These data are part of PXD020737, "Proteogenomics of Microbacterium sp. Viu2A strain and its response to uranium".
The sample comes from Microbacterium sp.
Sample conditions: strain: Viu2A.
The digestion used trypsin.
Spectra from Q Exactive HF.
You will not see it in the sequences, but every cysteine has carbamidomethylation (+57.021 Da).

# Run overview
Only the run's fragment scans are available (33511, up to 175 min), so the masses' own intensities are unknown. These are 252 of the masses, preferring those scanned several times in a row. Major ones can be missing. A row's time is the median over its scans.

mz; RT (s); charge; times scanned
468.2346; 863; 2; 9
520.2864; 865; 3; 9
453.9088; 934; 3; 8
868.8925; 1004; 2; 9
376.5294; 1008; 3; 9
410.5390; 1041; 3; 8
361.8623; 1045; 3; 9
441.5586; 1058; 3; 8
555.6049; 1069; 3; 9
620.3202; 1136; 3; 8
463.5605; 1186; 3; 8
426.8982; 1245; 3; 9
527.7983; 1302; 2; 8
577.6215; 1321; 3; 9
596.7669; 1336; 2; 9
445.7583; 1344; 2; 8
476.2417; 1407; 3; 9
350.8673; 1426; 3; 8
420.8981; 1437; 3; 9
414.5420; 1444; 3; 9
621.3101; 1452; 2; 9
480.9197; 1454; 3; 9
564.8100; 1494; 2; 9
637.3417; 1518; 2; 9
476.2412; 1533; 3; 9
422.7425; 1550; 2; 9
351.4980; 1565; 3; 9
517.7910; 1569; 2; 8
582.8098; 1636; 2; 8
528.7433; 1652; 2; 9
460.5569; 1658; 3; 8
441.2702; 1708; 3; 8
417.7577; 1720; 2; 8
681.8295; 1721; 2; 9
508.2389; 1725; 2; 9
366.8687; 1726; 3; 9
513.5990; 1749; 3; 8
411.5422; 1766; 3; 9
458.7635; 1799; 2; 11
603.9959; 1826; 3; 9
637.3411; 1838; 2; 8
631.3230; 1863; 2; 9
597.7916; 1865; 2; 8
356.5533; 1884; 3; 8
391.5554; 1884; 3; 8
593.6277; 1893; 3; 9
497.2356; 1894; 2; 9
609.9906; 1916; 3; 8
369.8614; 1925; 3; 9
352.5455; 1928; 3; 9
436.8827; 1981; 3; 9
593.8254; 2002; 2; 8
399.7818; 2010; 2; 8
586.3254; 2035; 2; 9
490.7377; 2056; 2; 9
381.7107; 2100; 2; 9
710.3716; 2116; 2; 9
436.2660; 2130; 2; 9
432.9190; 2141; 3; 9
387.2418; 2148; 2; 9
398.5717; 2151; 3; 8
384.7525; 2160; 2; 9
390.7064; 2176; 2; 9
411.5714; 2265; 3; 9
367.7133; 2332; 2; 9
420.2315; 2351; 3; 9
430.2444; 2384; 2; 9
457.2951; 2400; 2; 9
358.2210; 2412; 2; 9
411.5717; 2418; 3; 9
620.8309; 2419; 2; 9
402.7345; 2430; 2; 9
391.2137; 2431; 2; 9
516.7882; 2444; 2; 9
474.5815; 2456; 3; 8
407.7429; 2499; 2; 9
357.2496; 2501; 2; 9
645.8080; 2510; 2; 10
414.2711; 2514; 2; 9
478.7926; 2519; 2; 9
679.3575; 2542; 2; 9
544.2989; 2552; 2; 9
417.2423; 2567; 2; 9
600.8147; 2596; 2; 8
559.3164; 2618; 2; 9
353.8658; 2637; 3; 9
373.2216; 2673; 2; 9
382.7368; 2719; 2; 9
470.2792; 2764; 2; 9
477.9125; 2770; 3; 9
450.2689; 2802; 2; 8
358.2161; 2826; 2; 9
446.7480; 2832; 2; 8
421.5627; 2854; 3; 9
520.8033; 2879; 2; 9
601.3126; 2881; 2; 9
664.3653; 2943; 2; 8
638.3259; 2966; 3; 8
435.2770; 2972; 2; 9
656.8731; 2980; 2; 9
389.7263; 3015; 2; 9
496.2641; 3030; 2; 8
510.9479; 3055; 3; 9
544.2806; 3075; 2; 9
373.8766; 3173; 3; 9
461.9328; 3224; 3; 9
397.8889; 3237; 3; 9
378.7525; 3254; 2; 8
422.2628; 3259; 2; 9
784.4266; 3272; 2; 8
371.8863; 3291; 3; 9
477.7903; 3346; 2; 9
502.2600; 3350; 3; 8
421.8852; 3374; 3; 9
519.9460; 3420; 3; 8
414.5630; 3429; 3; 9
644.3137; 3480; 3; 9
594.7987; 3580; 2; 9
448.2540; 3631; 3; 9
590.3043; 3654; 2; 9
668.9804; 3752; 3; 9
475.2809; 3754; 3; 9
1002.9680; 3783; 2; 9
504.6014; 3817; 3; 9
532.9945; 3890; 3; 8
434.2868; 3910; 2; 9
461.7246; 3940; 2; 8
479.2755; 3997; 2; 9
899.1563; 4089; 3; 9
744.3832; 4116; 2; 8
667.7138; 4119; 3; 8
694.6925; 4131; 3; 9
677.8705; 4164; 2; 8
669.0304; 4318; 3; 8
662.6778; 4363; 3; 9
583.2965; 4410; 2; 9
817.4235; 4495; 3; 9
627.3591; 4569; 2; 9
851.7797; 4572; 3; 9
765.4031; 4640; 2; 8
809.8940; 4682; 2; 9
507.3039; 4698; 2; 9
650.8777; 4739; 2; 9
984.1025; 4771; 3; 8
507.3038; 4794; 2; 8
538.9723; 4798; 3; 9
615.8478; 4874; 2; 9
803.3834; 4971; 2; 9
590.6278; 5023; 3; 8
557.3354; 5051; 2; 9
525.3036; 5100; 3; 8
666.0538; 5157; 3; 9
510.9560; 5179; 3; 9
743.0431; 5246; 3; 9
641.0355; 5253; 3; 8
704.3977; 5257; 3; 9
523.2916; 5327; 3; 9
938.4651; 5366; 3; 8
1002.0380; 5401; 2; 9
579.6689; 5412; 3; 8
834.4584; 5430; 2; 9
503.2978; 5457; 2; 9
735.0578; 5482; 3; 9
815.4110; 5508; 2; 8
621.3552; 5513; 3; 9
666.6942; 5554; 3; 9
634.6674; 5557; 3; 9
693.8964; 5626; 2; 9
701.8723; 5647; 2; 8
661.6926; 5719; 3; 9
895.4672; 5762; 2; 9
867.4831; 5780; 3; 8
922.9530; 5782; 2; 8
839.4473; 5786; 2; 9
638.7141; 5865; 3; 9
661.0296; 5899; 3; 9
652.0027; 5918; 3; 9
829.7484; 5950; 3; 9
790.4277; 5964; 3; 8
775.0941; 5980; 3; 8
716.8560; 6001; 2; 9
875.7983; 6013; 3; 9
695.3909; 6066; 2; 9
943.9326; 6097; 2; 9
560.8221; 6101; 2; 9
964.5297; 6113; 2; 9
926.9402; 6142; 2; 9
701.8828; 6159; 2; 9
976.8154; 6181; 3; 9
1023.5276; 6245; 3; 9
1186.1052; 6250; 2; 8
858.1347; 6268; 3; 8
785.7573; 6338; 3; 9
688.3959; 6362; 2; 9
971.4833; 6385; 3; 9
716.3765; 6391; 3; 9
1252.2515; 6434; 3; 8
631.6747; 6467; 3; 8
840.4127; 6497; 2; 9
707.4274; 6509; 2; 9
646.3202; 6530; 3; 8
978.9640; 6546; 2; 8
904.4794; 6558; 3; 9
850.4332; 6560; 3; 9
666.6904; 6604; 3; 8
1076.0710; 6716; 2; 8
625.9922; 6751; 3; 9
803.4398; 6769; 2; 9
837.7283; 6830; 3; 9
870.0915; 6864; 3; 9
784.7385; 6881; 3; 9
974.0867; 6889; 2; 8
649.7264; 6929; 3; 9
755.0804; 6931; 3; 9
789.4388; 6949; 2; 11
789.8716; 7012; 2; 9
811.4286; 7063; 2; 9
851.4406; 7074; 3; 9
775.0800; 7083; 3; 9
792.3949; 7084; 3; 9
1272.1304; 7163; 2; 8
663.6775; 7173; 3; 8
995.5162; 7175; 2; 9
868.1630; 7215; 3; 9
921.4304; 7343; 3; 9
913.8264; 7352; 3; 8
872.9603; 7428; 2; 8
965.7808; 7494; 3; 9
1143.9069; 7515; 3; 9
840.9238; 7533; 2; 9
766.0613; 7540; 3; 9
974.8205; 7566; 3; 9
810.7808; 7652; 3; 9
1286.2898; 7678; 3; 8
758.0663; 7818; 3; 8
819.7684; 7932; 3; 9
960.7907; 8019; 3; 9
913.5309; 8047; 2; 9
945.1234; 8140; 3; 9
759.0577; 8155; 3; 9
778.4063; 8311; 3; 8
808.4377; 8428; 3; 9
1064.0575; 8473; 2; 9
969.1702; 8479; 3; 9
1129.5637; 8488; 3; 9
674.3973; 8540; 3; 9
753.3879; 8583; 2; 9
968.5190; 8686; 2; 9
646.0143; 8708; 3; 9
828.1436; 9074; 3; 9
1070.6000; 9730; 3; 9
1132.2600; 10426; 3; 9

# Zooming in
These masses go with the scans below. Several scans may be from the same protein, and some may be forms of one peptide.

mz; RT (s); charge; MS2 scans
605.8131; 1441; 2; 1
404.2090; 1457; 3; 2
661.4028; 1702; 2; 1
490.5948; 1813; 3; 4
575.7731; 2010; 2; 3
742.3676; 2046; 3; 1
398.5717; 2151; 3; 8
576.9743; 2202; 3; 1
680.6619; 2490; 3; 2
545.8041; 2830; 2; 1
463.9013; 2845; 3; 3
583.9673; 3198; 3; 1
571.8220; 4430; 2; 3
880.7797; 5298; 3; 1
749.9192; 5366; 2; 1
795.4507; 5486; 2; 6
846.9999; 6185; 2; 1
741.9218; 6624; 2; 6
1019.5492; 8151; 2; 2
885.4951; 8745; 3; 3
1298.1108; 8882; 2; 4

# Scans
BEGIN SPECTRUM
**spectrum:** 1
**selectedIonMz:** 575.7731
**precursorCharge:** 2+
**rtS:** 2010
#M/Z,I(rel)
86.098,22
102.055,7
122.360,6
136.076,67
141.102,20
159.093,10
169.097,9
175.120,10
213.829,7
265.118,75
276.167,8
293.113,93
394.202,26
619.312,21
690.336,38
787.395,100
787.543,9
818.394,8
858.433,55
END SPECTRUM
Assignments: 102.055 [imm E]; 136.076 [imm Y]; 141.102 [int. AP-CO]; 169.097 [int. AP]; 175.120 [y1]; 265.118 [a2]; 276.167 [y2]; 293.113 [b2]; 394.202 [y7^2+]; 619.312 [y5]; 690.336 [y6]; 787.395 [y7]; 858.433 [y8]
Proposed peptides:
* YEAPAVDETR [99%]
Source protein: Xylose transport system permease protein XylH (MLI01_25330, A0A4Y4B780, Microbacterium maritypicum)

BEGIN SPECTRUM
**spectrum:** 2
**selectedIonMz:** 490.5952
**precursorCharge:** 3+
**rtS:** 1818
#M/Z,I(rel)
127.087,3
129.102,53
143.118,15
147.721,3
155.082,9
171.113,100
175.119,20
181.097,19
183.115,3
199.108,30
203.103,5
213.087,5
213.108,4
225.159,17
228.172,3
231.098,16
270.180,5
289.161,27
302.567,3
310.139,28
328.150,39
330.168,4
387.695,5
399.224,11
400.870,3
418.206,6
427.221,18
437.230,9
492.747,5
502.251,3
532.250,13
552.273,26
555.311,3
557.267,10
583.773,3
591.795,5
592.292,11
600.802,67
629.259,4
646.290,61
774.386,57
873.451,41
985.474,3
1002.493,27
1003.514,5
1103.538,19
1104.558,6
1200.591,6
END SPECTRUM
Assignments: 143.118 [a2]; 171.113 [b2]; 175.119 [y1]; 181.097 [int. PT-H2O]; 199.108 [int. PT]; 203.103 [int. TE-CO]; 213.087 [int. TE-H2O]; 228.172 [int. VK]; 231.098 [int. TE]; 270.180 [b3]; 289.161 [y2]; 310.139 [int. PTE-H2O]; 328.150 [int. PTE]; 330.168 [int. TEV]; 387.695 [y6^2+]; 400.870 [y10^3+]; 418.206 [y3]; 427.221 [int. VPTE]; 437.230 [y7^2+]; 492.747 [y8-H2O^2+]; 532.250 [y4]; 552.273 [y9^2+]; 555.311 [int. PTEVK]; 591.795 [y10-H2O^2+]; 592.292 [y10-NH3^2+]; 600.802 [y10^2+]; 629.259 [y5-NH3]; 646.290 [y5]; 774.386 [y6]; 873.451 [y7]; 985.474 [y8-NH3]; 1002.493 [y8]; 1103.538 [y9]; 1200.591 [y10]
Proposed peptides:
* IGVPTEVKNNENR [99%]
Source protein: Alanine dehydrogenase (ald, A0AAJ5V9D9, Microbacterium maritypicum)

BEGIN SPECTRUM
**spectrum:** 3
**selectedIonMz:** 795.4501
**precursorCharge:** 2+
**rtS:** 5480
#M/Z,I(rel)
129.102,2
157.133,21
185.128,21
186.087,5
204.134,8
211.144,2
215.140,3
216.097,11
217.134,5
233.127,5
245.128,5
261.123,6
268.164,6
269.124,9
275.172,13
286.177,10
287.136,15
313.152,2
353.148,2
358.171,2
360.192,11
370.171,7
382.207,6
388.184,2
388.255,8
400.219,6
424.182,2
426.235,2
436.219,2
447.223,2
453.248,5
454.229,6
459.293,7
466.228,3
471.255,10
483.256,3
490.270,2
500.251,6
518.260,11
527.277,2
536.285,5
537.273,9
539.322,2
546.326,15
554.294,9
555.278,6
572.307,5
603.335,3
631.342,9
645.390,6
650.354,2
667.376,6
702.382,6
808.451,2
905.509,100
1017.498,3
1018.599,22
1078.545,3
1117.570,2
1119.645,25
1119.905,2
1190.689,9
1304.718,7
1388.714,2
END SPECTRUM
Assignments: 129.102 [y1-H2O]; 157.133 [a2]; 185.128 [b2]; 186.087 [int. NA]; 204.134 [y2]; 211.144 [int. LP]; 215.140 [int. LT]; 216.097 [int. TN]; 233.127 [int. PY-CO]; 261.123 [int. PY]; 268.164 [b3-H2O]; 269.124 [int. TNA-H2O]; 275.172 [y3]; 286.177 [b3]; 287.136 [int. TNA]; 360.192 [int. PYV]; 382.207 [b4-H2O]; 388.184 [int. TNAT]; 388.255 [y4]; 400.219 [b4]; 447.223 [int. PYVS]; 453.248 [b5-H2O]; 454.229 [b5-NH3]; 459.293 [y5]; 471.255 [b5]; 518.260 [int. PYVSA]; 546.326 [y6]; 554.294 [b6-H2O]; 555.278 [b6-NH3]; 572.307 [b6]; 631.342 [int. PYVSAI]; 645.390 [y7]; 667.376 [b7-H2O]; 808.451 [y8]; 905.509 [y9]; 1018.599 [y10]; 1119.645 [y11]; 1190.689 [y12]; 1304.718 [y13]
Proposed peptides:
* ALTNATLPYVSAIAGK [99%]
Source protein: Alanine dehydrogenase (ald, A0AAJ5V9D9, Microbacterium maritypicum)

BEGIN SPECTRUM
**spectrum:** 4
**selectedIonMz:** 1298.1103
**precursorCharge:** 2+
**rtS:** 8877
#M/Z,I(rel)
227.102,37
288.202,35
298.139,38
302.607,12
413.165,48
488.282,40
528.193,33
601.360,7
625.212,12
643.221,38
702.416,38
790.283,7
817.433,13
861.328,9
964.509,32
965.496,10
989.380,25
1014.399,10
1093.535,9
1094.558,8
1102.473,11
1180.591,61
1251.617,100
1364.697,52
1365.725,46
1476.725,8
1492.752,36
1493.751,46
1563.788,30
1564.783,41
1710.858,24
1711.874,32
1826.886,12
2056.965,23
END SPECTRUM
Assignments: 227.102 [int. PE]; 288.202 [y2]; 298.139 [int. PEA]; 413.165 [int. PEAD]; 488.282 [y4]; 528.193 [int. PEADD]; 601.360 [y5]; 643.221 [int. PEADDD]; 702.416 [y6]; 817.433 [y7]; 964.509 [y8]; 1014.399 [b9-H2O]; 1093.535 [y9]; 1180.591 [y10]; 1251.617 [y11]; 1364.697 [y12]; 1492.752 [y13]; 1493.751 [y13 M+1]; 1563.788 [y14]; 1564.783 [y14 M+1]; 1710.858 [y15]; 1711.874 [y15 M+1]
Proposed peptides:
* ELPEADDDFAQIASEFDTIAELR [99%]
Source protein: Trigger factor (tig, A0AAD3X5Z6, Microbacterium maritypicum)

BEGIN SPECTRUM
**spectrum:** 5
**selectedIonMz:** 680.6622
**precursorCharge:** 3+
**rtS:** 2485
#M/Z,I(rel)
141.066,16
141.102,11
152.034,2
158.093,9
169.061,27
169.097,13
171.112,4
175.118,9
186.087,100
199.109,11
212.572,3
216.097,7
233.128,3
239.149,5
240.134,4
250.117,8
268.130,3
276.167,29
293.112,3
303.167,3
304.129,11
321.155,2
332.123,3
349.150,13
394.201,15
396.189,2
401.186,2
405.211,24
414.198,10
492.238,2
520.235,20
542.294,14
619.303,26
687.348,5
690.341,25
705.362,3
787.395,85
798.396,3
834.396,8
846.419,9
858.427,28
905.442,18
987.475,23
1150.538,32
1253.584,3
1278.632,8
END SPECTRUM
Compared with scan 1, the neutral mass is about 889.43 Da heavier. Shared peaks include scan 1's y1, y2, y5, y6, y7, y7^2+ and y8.
Assignments: 141.102 [int. AP-CO]; 158.093 [a2]; 169.061 [b2-NH3]; 169.097 [int. AP]; 171.112 [int. AV]; 175.118 [y1]; 186.087 [b2]; 199.109 [int. PT]; 216.097 [int. SQ]; 240.134 [int. APA]; 276.167 [y2]; 293.112 [int. YE]; 321.155 [a3]; 332.123 [b3-NH3]; 349.150 [b3]; 394.201 [y7^2+]; 405.211 [y3]; 414.198 [int. PTSQ]; 520.235 [y4]; 542.294 [int. PTSQK]; 619.303 [y5]; 690.341 [y6]; 705.362 [int. PTSQKY]; 787.395 [y7]; 846.419 [y15^2+]; 858.427 [y8]; 987.475 [y9]; 1150.538 [y10]; 1253.584 [b11]; 1278.632 [y11]
Proposed peptides:
* ANYPTSQKYEAPAVDETR [99%]
Source protein: Xylose transport system permease protein XylH (MLI01_25330, A0A4Y4B780, Microbacterium maritypicum)

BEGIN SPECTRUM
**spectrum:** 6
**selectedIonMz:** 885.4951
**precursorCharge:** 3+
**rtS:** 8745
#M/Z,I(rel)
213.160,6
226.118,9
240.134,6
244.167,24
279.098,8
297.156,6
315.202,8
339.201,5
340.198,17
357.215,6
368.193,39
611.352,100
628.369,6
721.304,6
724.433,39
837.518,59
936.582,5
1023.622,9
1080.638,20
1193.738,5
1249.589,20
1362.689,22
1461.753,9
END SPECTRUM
Assignments: 213.160 [int. LV]; 226.118 [int. PGA]; 240.134 [int. AAP]; 244.167 [y2]; 279.098 [b2]; 297.156 [int. PGAA]; 315.202 [y3]; 339.201 [int. IPGA]; 357.215 [int. VIGS]; 368.193 [int. PGAAA]; 611.352 [y7]; 721.304 [b6]; 724.433 [y8]; 837.518 [y9]; 936.582 [y10]; 1023.622 [y11]; 1080.638 [y12]; 1193.738 [y13]; 1249.589 [b11]; 1362.689 [b12]; 1461.753 [b13]
Proposed peptides:
* YDIAEELKTADLVIGSVLIPGAAAPK [99%]
Source protein: Alanine dehydrogenase (ald, A0AAJ5V9D9, Microbacterium maritypicum)

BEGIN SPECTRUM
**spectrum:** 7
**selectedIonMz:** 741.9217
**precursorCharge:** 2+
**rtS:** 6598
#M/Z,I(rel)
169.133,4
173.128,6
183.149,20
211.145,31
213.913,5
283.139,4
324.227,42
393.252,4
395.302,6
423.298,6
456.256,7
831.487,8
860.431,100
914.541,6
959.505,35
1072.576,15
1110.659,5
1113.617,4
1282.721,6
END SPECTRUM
Assignments: 173.128 [a2]; 183.149 [int. LP-CO]; 211.145 [int. LP]; 324.227 [int. LPL]; 393.252 [b4-H2O]; 423.298 [int. PLLV]; 860.431 [y8]; 959.505 [y9]; 1072.576 [y10]; 1282.721 [y12]
Proposed peptides:
* SLPLLVPMSEIAGR [90%]
Source protein: Alanine dehydrogenase (ald, A0AAJ5V9D9, Microbacterium maritypicum)

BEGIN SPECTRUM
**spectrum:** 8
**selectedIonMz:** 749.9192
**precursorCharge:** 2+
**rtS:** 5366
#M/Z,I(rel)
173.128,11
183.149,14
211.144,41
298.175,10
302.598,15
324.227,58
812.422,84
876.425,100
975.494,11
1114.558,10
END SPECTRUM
Assignments: 173.128 [a2]; 298.175 [b3]; 324.227 [int. LPL]; 812.422 [y8-CH4SO]; 876.425 [y8]; 975.494 [y9]
Proposed peptides:
* SLPLLVPM(+15.99)SEIAGR [60%]
Source protein: Alanine dehydrogenase (ald, A0AAJ5V9D9, Microbacterium maritypicum), if the peptide is right

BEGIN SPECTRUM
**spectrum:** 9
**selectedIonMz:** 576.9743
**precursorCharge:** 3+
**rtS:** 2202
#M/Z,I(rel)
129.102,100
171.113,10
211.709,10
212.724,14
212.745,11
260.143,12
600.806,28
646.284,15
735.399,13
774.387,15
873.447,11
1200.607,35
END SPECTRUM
Against scan 2, the neutral mass is about 259.14 Da heavier. Recurring here: scan 2's y5, y6, y7, y10 and y10^2+.
Assignments: 171.113 [int. IG]; 260.143 [b2]; 600.806 [y10^2+]; 646.284 [y5]; 735.399 [y13^2+]; 774.387 [y6]; 873.447 [y7]; 1200.607 [y10]
Proposed peptides:
* MKIGVPTEVKNNENR [90%]
Source protein: Alanine dehydrogenase (ald, A0AAJ5V9D9, Microbacterium maritypicum)

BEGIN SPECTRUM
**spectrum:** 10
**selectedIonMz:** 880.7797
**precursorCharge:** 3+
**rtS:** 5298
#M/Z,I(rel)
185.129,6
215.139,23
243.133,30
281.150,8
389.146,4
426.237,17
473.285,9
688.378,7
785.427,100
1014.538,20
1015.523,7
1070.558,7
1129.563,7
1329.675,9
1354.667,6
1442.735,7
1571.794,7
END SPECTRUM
Assignments: 215.139 [a2]; 243.133 [b2]; 389.146 [int. EAGM]; 473.285 [y5]; 688.378 [y7]; 785.427 [y8]; 1014.538 [y10]; 1129.563 [y11]; 1329.675 [y13]; 1442.735 [y14]; 1571.794 [y15]
Proposed peptides:
* LEAGMPLYGHELSLDTQPSQAGLGR [90%]
Source protein: Aminomethyltransferase (gcvT, A0A4Y4B4X4, Microbacterium maritypicum)

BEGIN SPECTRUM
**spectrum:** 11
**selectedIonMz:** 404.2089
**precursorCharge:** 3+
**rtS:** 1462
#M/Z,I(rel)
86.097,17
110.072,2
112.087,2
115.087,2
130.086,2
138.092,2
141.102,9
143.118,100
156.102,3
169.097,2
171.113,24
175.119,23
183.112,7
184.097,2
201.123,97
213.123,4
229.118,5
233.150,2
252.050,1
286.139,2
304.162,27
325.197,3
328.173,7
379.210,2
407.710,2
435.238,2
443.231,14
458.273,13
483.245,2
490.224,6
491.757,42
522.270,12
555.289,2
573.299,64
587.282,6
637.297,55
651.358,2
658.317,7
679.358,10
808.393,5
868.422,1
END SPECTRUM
Assignments: 86.097 [imm L/I]; 112.087 [imm R-NH3]; 141.102 [int. PA-CO]; 169.097 [int. PA]; 175.119 [y1]; 201.123 [a2]; 229.118 [b2]; 304.162 [y2]; 325.197 [int. PAR]; 328.173 [y9^3+]; 407.710 [y7^2+]; 443.231 [y8^2+]; 483.245 [y9-NH3^2+]; 490.224 [y4]; 491.757 [y9^2+]; 587.282 [y5]; 658.317 [y6]; 868.422 [y8-NH3]
Proposed peptides:
* DLPARAPGEER [90%]
Source protein: Aminomethyltransferase (gcvT, A0A4Y4B4X4, Microbacterium maritypicum)

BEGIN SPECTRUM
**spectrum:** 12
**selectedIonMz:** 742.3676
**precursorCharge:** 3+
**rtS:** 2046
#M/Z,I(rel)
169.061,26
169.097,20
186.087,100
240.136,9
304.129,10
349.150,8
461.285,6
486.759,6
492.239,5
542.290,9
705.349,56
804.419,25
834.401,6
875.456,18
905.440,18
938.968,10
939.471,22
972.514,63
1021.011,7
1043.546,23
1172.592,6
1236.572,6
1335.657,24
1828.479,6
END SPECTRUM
Against scan 5, this peptide measures about 185.12 Da heavier. Recurring here: that scan's b2 and b3. Moved by the same mass: that scan's y2 to 461.285 (y4 here), y4 to 705.349 (y6 here), y5 to 804.419 (y7 here), y6 to 875.456 (y8 here), y7 to 972.514 (y9 here).
Assignments: 169.061 [b2-NH3]; 169.097 [int. AP]; 186.087 [b2]; 240.136 [int. APA]; 349.150 [b3]; 461.285 [y4]; 486.759 [y9^2+]; 542.290 [int. PTSQK]; 705.349 [y6]; 804.419 [y7]; 875.456 [y8]; 938.968 [y17^2+]; 972.514 [y9]; 1043.546 [y10]; 1172.592 [y11]; 1335.657 [y12]
Proposed peptides:
* ANYPTSQKYEAPAVDETRGK [99%]
Source protein: Xylose transport system permease protein XylH (MLI01_25330, A0A4Y4B780, Microbacterium maritypicum)

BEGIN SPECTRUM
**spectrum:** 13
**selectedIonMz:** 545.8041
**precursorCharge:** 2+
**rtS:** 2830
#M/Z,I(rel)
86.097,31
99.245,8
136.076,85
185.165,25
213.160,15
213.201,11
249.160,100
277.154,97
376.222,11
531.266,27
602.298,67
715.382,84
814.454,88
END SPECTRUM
Assignments: 86.097 [imm L/I]; 136.076 [imm Y]; 185.165 [int. LV-CO]; 213.160 [int. LV]; 249.160 [a2]; 277.154 [b2]; 376.222 [b3]; 531.266 [y5]; 602.298 [y6]; 715.382 [y7]; 814.454 [y8]
Proposed peptides:
* YLVIANAGNR [90%]
Source protein: Aminomethyltransferase (gcvT, A0A4Y4B4X4, Microbacterium maritypicum)

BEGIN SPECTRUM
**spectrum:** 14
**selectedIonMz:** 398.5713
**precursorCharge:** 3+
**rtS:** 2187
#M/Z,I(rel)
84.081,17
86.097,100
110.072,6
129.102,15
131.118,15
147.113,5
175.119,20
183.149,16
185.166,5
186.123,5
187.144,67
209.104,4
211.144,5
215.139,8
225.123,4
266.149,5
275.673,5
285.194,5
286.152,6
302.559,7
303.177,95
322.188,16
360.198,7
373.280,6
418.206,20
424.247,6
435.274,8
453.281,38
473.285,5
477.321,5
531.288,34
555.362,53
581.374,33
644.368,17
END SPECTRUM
Assignments: 84.081 [imm K-NH3]; 86.097 [imm L/I]; 175.119 [y1]; 183.149 [int. PI-CO]; 186.123 [b2]; 211.144 [int. PI]; 266.149 [y4^2+]; 275.673 [b6^2+]; 285.194 [b3]; 286.152 [y2-NH3]; 303.177 [y2]; 418.206 [y3]; 435.274 [b5-H2O]; 453.281 [b5]; 531.288 [y4]; 644.368 [y5]
Proposed peptides:
* GKVPAPIIDQR [99%]
Source protein: Trigger factor (tig, A0AAD3X5Z6, Microbacterium maritypicum)

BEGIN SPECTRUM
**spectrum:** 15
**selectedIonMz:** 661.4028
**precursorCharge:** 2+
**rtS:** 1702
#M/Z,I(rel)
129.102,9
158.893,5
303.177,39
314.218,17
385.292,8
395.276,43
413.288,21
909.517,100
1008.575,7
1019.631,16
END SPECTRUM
Relative to scan 14, this peptide measures about 128.10 Da heavier. Shared peaks include scan 14's y2. Shifted by that mass: that scan's b2 to 314.218 (b3 here), b3 to 413.288 (b4 here).
Assignments: 303.177 [y2]; 314.218 [b3]; 385.292 [a4]; 395.276 [b4-H2O]; 413.288 [b4]; 909.517 [y8]; 1008.575 [y9]; 1019.631 [b10]
Proposed peptides:
* KGKVPAPIIDQR [90%]
Source protein: Trigger factor (tig, A0AAD3X5Z6, Microbacterium maritypicum)

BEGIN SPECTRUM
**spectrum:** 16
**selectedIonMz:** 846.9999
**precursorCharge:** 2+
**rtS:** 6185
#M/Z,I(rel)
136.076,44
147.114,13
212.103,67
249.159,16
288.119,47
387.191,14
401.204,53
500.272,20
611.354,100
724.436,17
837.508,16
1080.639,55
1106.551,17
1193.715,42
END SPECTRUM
Compared with scan 6, this peptide measures about 961.48 Da lighter. The peaks in common include that scan's y7, y8, y9, y12 and y13. Moved by the same mass: that scan's b11 to 288.119 (b3 here), b12 to 401.204 (b4 here), b13 to 500.272 (b5 here).
Assignments: 147.114 [y1]; 288.119 [b3]; 401.204 [b4]; 500.272 [b5]; 611.354 [y7]; 724.436 [y8]; 837.508 [y9]; 1080.639 [y12]; 1193.715 [y13]
Proposed peptides:
* TADLVIGSVLIPGAAAPK [90%]
Source protein: Alanine dehydrogenase (ald, A0AAJ5V9D9, Microbacterium maritypicum)

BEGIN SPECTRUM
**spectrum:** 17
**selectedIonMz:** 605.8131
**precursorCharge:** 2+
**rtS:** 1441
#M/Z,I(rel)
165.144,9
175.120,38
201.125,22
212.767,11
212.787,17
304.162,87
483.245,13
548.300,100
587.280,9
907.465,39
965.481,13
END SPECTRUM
Same neutral mass as scan 11, in a different charge state and at about the same time. Recurring here: scan 11's y1, y2 and y5.
Assignments: 175.120 [y1]; 201.125 [a2]; 304.162 [y2]; 483.245 [y9-NH3^2+]; 548.300 [y10^2+]; 587.280 [y5]; 907.465 [b9]; 965.481 [y9-NH3]
Proposed peptides:
* DLPARAPGEER [90%]
Source protein: Aminomethyltransferase (gcvT, A0A4Y4B4X4, Microbacterium maritypicum)

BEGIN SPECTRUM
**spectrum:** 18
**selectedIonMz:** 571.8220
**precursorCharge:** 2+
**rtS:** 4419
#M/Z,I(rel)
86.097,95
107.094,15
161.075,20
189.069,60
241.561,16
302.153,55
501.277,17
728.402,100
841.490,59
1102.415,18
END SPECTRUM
Assignments: 86.097 [imm L/I]; 161.075 [a2]; 189.069 [b2]; 302.153 [b3]; 501.277 [y5]; 728.402 [y8]; 841.490 [y9]
Proposed peptides:
* GMLLGGIAGTPR [90%]
Source protein: Alanine dehydrogenase (ald, A0AAJ5V9D9, Microbacterium maritypicum)

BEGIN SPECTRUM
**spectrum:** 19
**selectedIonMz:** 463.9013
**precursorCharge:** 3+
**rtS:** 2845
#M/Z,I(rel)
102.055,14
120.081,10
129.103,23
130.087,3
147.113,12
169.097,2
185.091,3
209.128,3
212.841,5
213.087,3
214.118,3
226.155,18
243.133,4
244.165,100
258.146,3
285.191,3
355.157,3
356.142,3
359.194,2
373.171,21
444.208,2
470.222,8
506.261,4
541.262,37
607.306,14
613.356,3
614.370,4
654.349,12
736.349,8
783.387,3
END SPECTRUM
Assignments: 102.055 [imm E]; 120.081 [imm F]; 129.103 [y1-H2O]; 130.087 [y1-NH3]; 147.113 [y1]; 169.097 [int. PA]; 185.091 [int. DP-CO]; 213.087 [int. DP]; 226.155 [y2-H2O]; 243.133 [int. LE]; 244.165 [y2]; 258.146 [b2]; 355.157 [b3-H2O]; 356.142 [b3-NH3]; 359.194 [y3]; 373.171 [b3]; 470.222 [b4]; 506.261 [y4]; 541.262 [b5]; 607.306 [y5]; 654.349 [b6]; 736.349 [y6]; 783.387 [b7]
Proposed peptides:
* KEDPALETFDPK [99%]
Source protein: Xylose transport system permease protein XylH (MLI01_25330, A0A4Y4B780, Microbacterium maritypicum)

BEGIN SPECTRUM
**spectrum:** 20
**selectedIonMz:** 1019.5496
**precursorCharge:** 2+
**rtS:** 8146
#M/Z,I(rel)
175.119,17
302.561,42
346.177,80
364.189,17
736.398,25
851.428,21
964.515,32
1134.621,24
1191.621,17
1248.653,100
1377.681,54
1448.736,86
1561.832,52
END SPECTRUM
Assignments: 175.119 [y1]; 346.177 [b3-H2O]; 364.189 [b3]; 736.398 [y6]; 851.428 [y7]; 964.515 [y8]; 1134.621 [y10]; 1191.621 [y11]; 1248.653 [y12]; 1377.681 [y13]; 1448.736 [y14]; 1561.832 [y15]
Proposed peptides:
* YSLLLAEGGGIIDDVIAYR [99%]
Source protein: Aminomethyltransferase (gcvT, A0A4Y4B4X4, Microbacterium maritypicum)

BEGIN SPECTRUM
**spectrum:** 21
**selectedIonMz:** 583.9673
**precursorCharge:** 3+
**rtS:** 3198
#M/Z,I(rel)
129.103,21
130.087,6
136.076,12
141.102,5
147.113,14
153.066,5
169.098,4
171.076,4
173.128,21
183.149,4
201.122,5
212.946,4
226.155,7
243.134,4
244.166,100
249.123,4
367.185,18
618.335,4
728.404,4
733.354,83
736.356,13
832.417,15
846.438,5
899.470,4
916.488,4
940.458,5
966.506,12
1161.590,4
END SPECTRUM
Relative to scan 19, the neutral mass is about 360.20 Da heavier. The peaks in common include scan 19's y1, y2 and y6. Shifted by that mass: that scan's b2 to 618.335 (b5 here).
Assignments: 129.103 [y1-H2O]; 130.087 [y1-NH3]; 141.102 [int. PA-CO]; 147.113 [y1]; 169.098 [int. PA]; 226.155 [y2-H2O]; 243.134 [int. LE]; 244.166 [y2]; 249.123 [int. TF]; 367.185 [b6^2+]; 618.335 [b5]; 736.356 [y6]
Proposed peptides:
* FGRKEDPALETFDPK [90%]
Source protein: Xylose transport system permease protein XylH (MLI01_25330, A0A4Y4B780, Microbacterium maritypicum)

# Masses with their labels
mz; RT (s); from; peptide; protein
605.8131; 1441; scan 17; DLPARAPGEER; gcvT
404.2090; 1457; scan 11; DLPARAPGEER; gcvT
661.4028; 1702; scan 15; KGKVPAPIIDQR; tig
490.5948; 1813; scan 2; IGVPTEVKNNENR; ald
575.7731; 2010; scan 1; YEAPAVDETR; Xylose transport system permease protein XylH (A0A4Y4B780)
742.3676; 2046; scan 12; ANYPTSQKYEAPAVDETRGK; Xylose transport system permease protein XylH (A0A4Y4B780)
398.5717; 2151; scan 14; GKVPAPIIDQR; tig
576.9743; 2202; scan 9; MKIGVPTEVKNNENR; ald
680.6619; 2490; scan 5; ANYPTSQKYEAPAVDETR; Xylose transport system permease protein XylH (A0A4Y4B780)
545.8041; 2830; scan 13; YLVIANAGNR; gcvT
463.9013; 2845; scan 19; KEDPALETFDPK; Xylose transport system permease protein XylH (A0A4Y4B780)
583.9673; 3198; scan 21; FGRKEDPALETFDPK; Xylose transport system permease protein XylH (A0A4Y4B780)
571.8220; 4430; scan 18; GMLLGGIAGTPR; ald
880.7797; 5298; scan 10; LEAGMPLYGHELSLDTQPSQAGLGR; gcvT
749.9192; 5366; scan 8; SLPLLVPM(+15.99)SEIAGR (uncertain); ald, if the peptide is right
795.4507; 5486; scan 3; ALTNATLPYVSAIAGK; ald
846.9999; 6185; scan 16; TADLVIGSVLIPGAAAPK; ald
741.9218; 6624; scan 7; SLPLLVPMSEIAGR; ald
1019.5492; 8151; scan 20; YSLLLAEGGGIIDDVIAYR; gcvT
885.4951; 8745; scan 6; YDIAEELKTADLVIGSVLIPGAAAPK; ald
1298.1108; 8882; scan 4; ELPEADDDFAQIASEFDTIAELR; tig

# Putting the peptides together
- Scans 1, 5, 12, 19 and 21: 5 peptides of Xylose transport system permease protein XylH (MLI01_25330, A0A4Y4B780, Microbacterium maritypicum). These scans cover residues 422-456 of its 456 residues.
- Scans 2, 3, 6, 7, 9, 16 and 18: 7 peptides of Alanine dehydrogenase (ald, A0AAJ5V9D9, Microbacterium maritypicum). These scans cover residues 1-15, 126-139, 157-168, 223-248 and 312-327 of its 364 residues. Scan 8 may belong here too.
- Scans 4, 14 and 15: 3 peptides of Trigger factor (tig, A0AAD3X5Z6, Microbacterium maritypicum). These scans cover residues 47-58 and 244-266 of its 489 residues.
- Scans 10, 11, 13, 17 and 20: 4 peptides of Aminomethyltransferase (gcvT, A0A4Y4B4X4, Microbacterium maritypicum). These scans cover residues 86-104, 110-119, 140-150 and 266-290 of its 400 residues.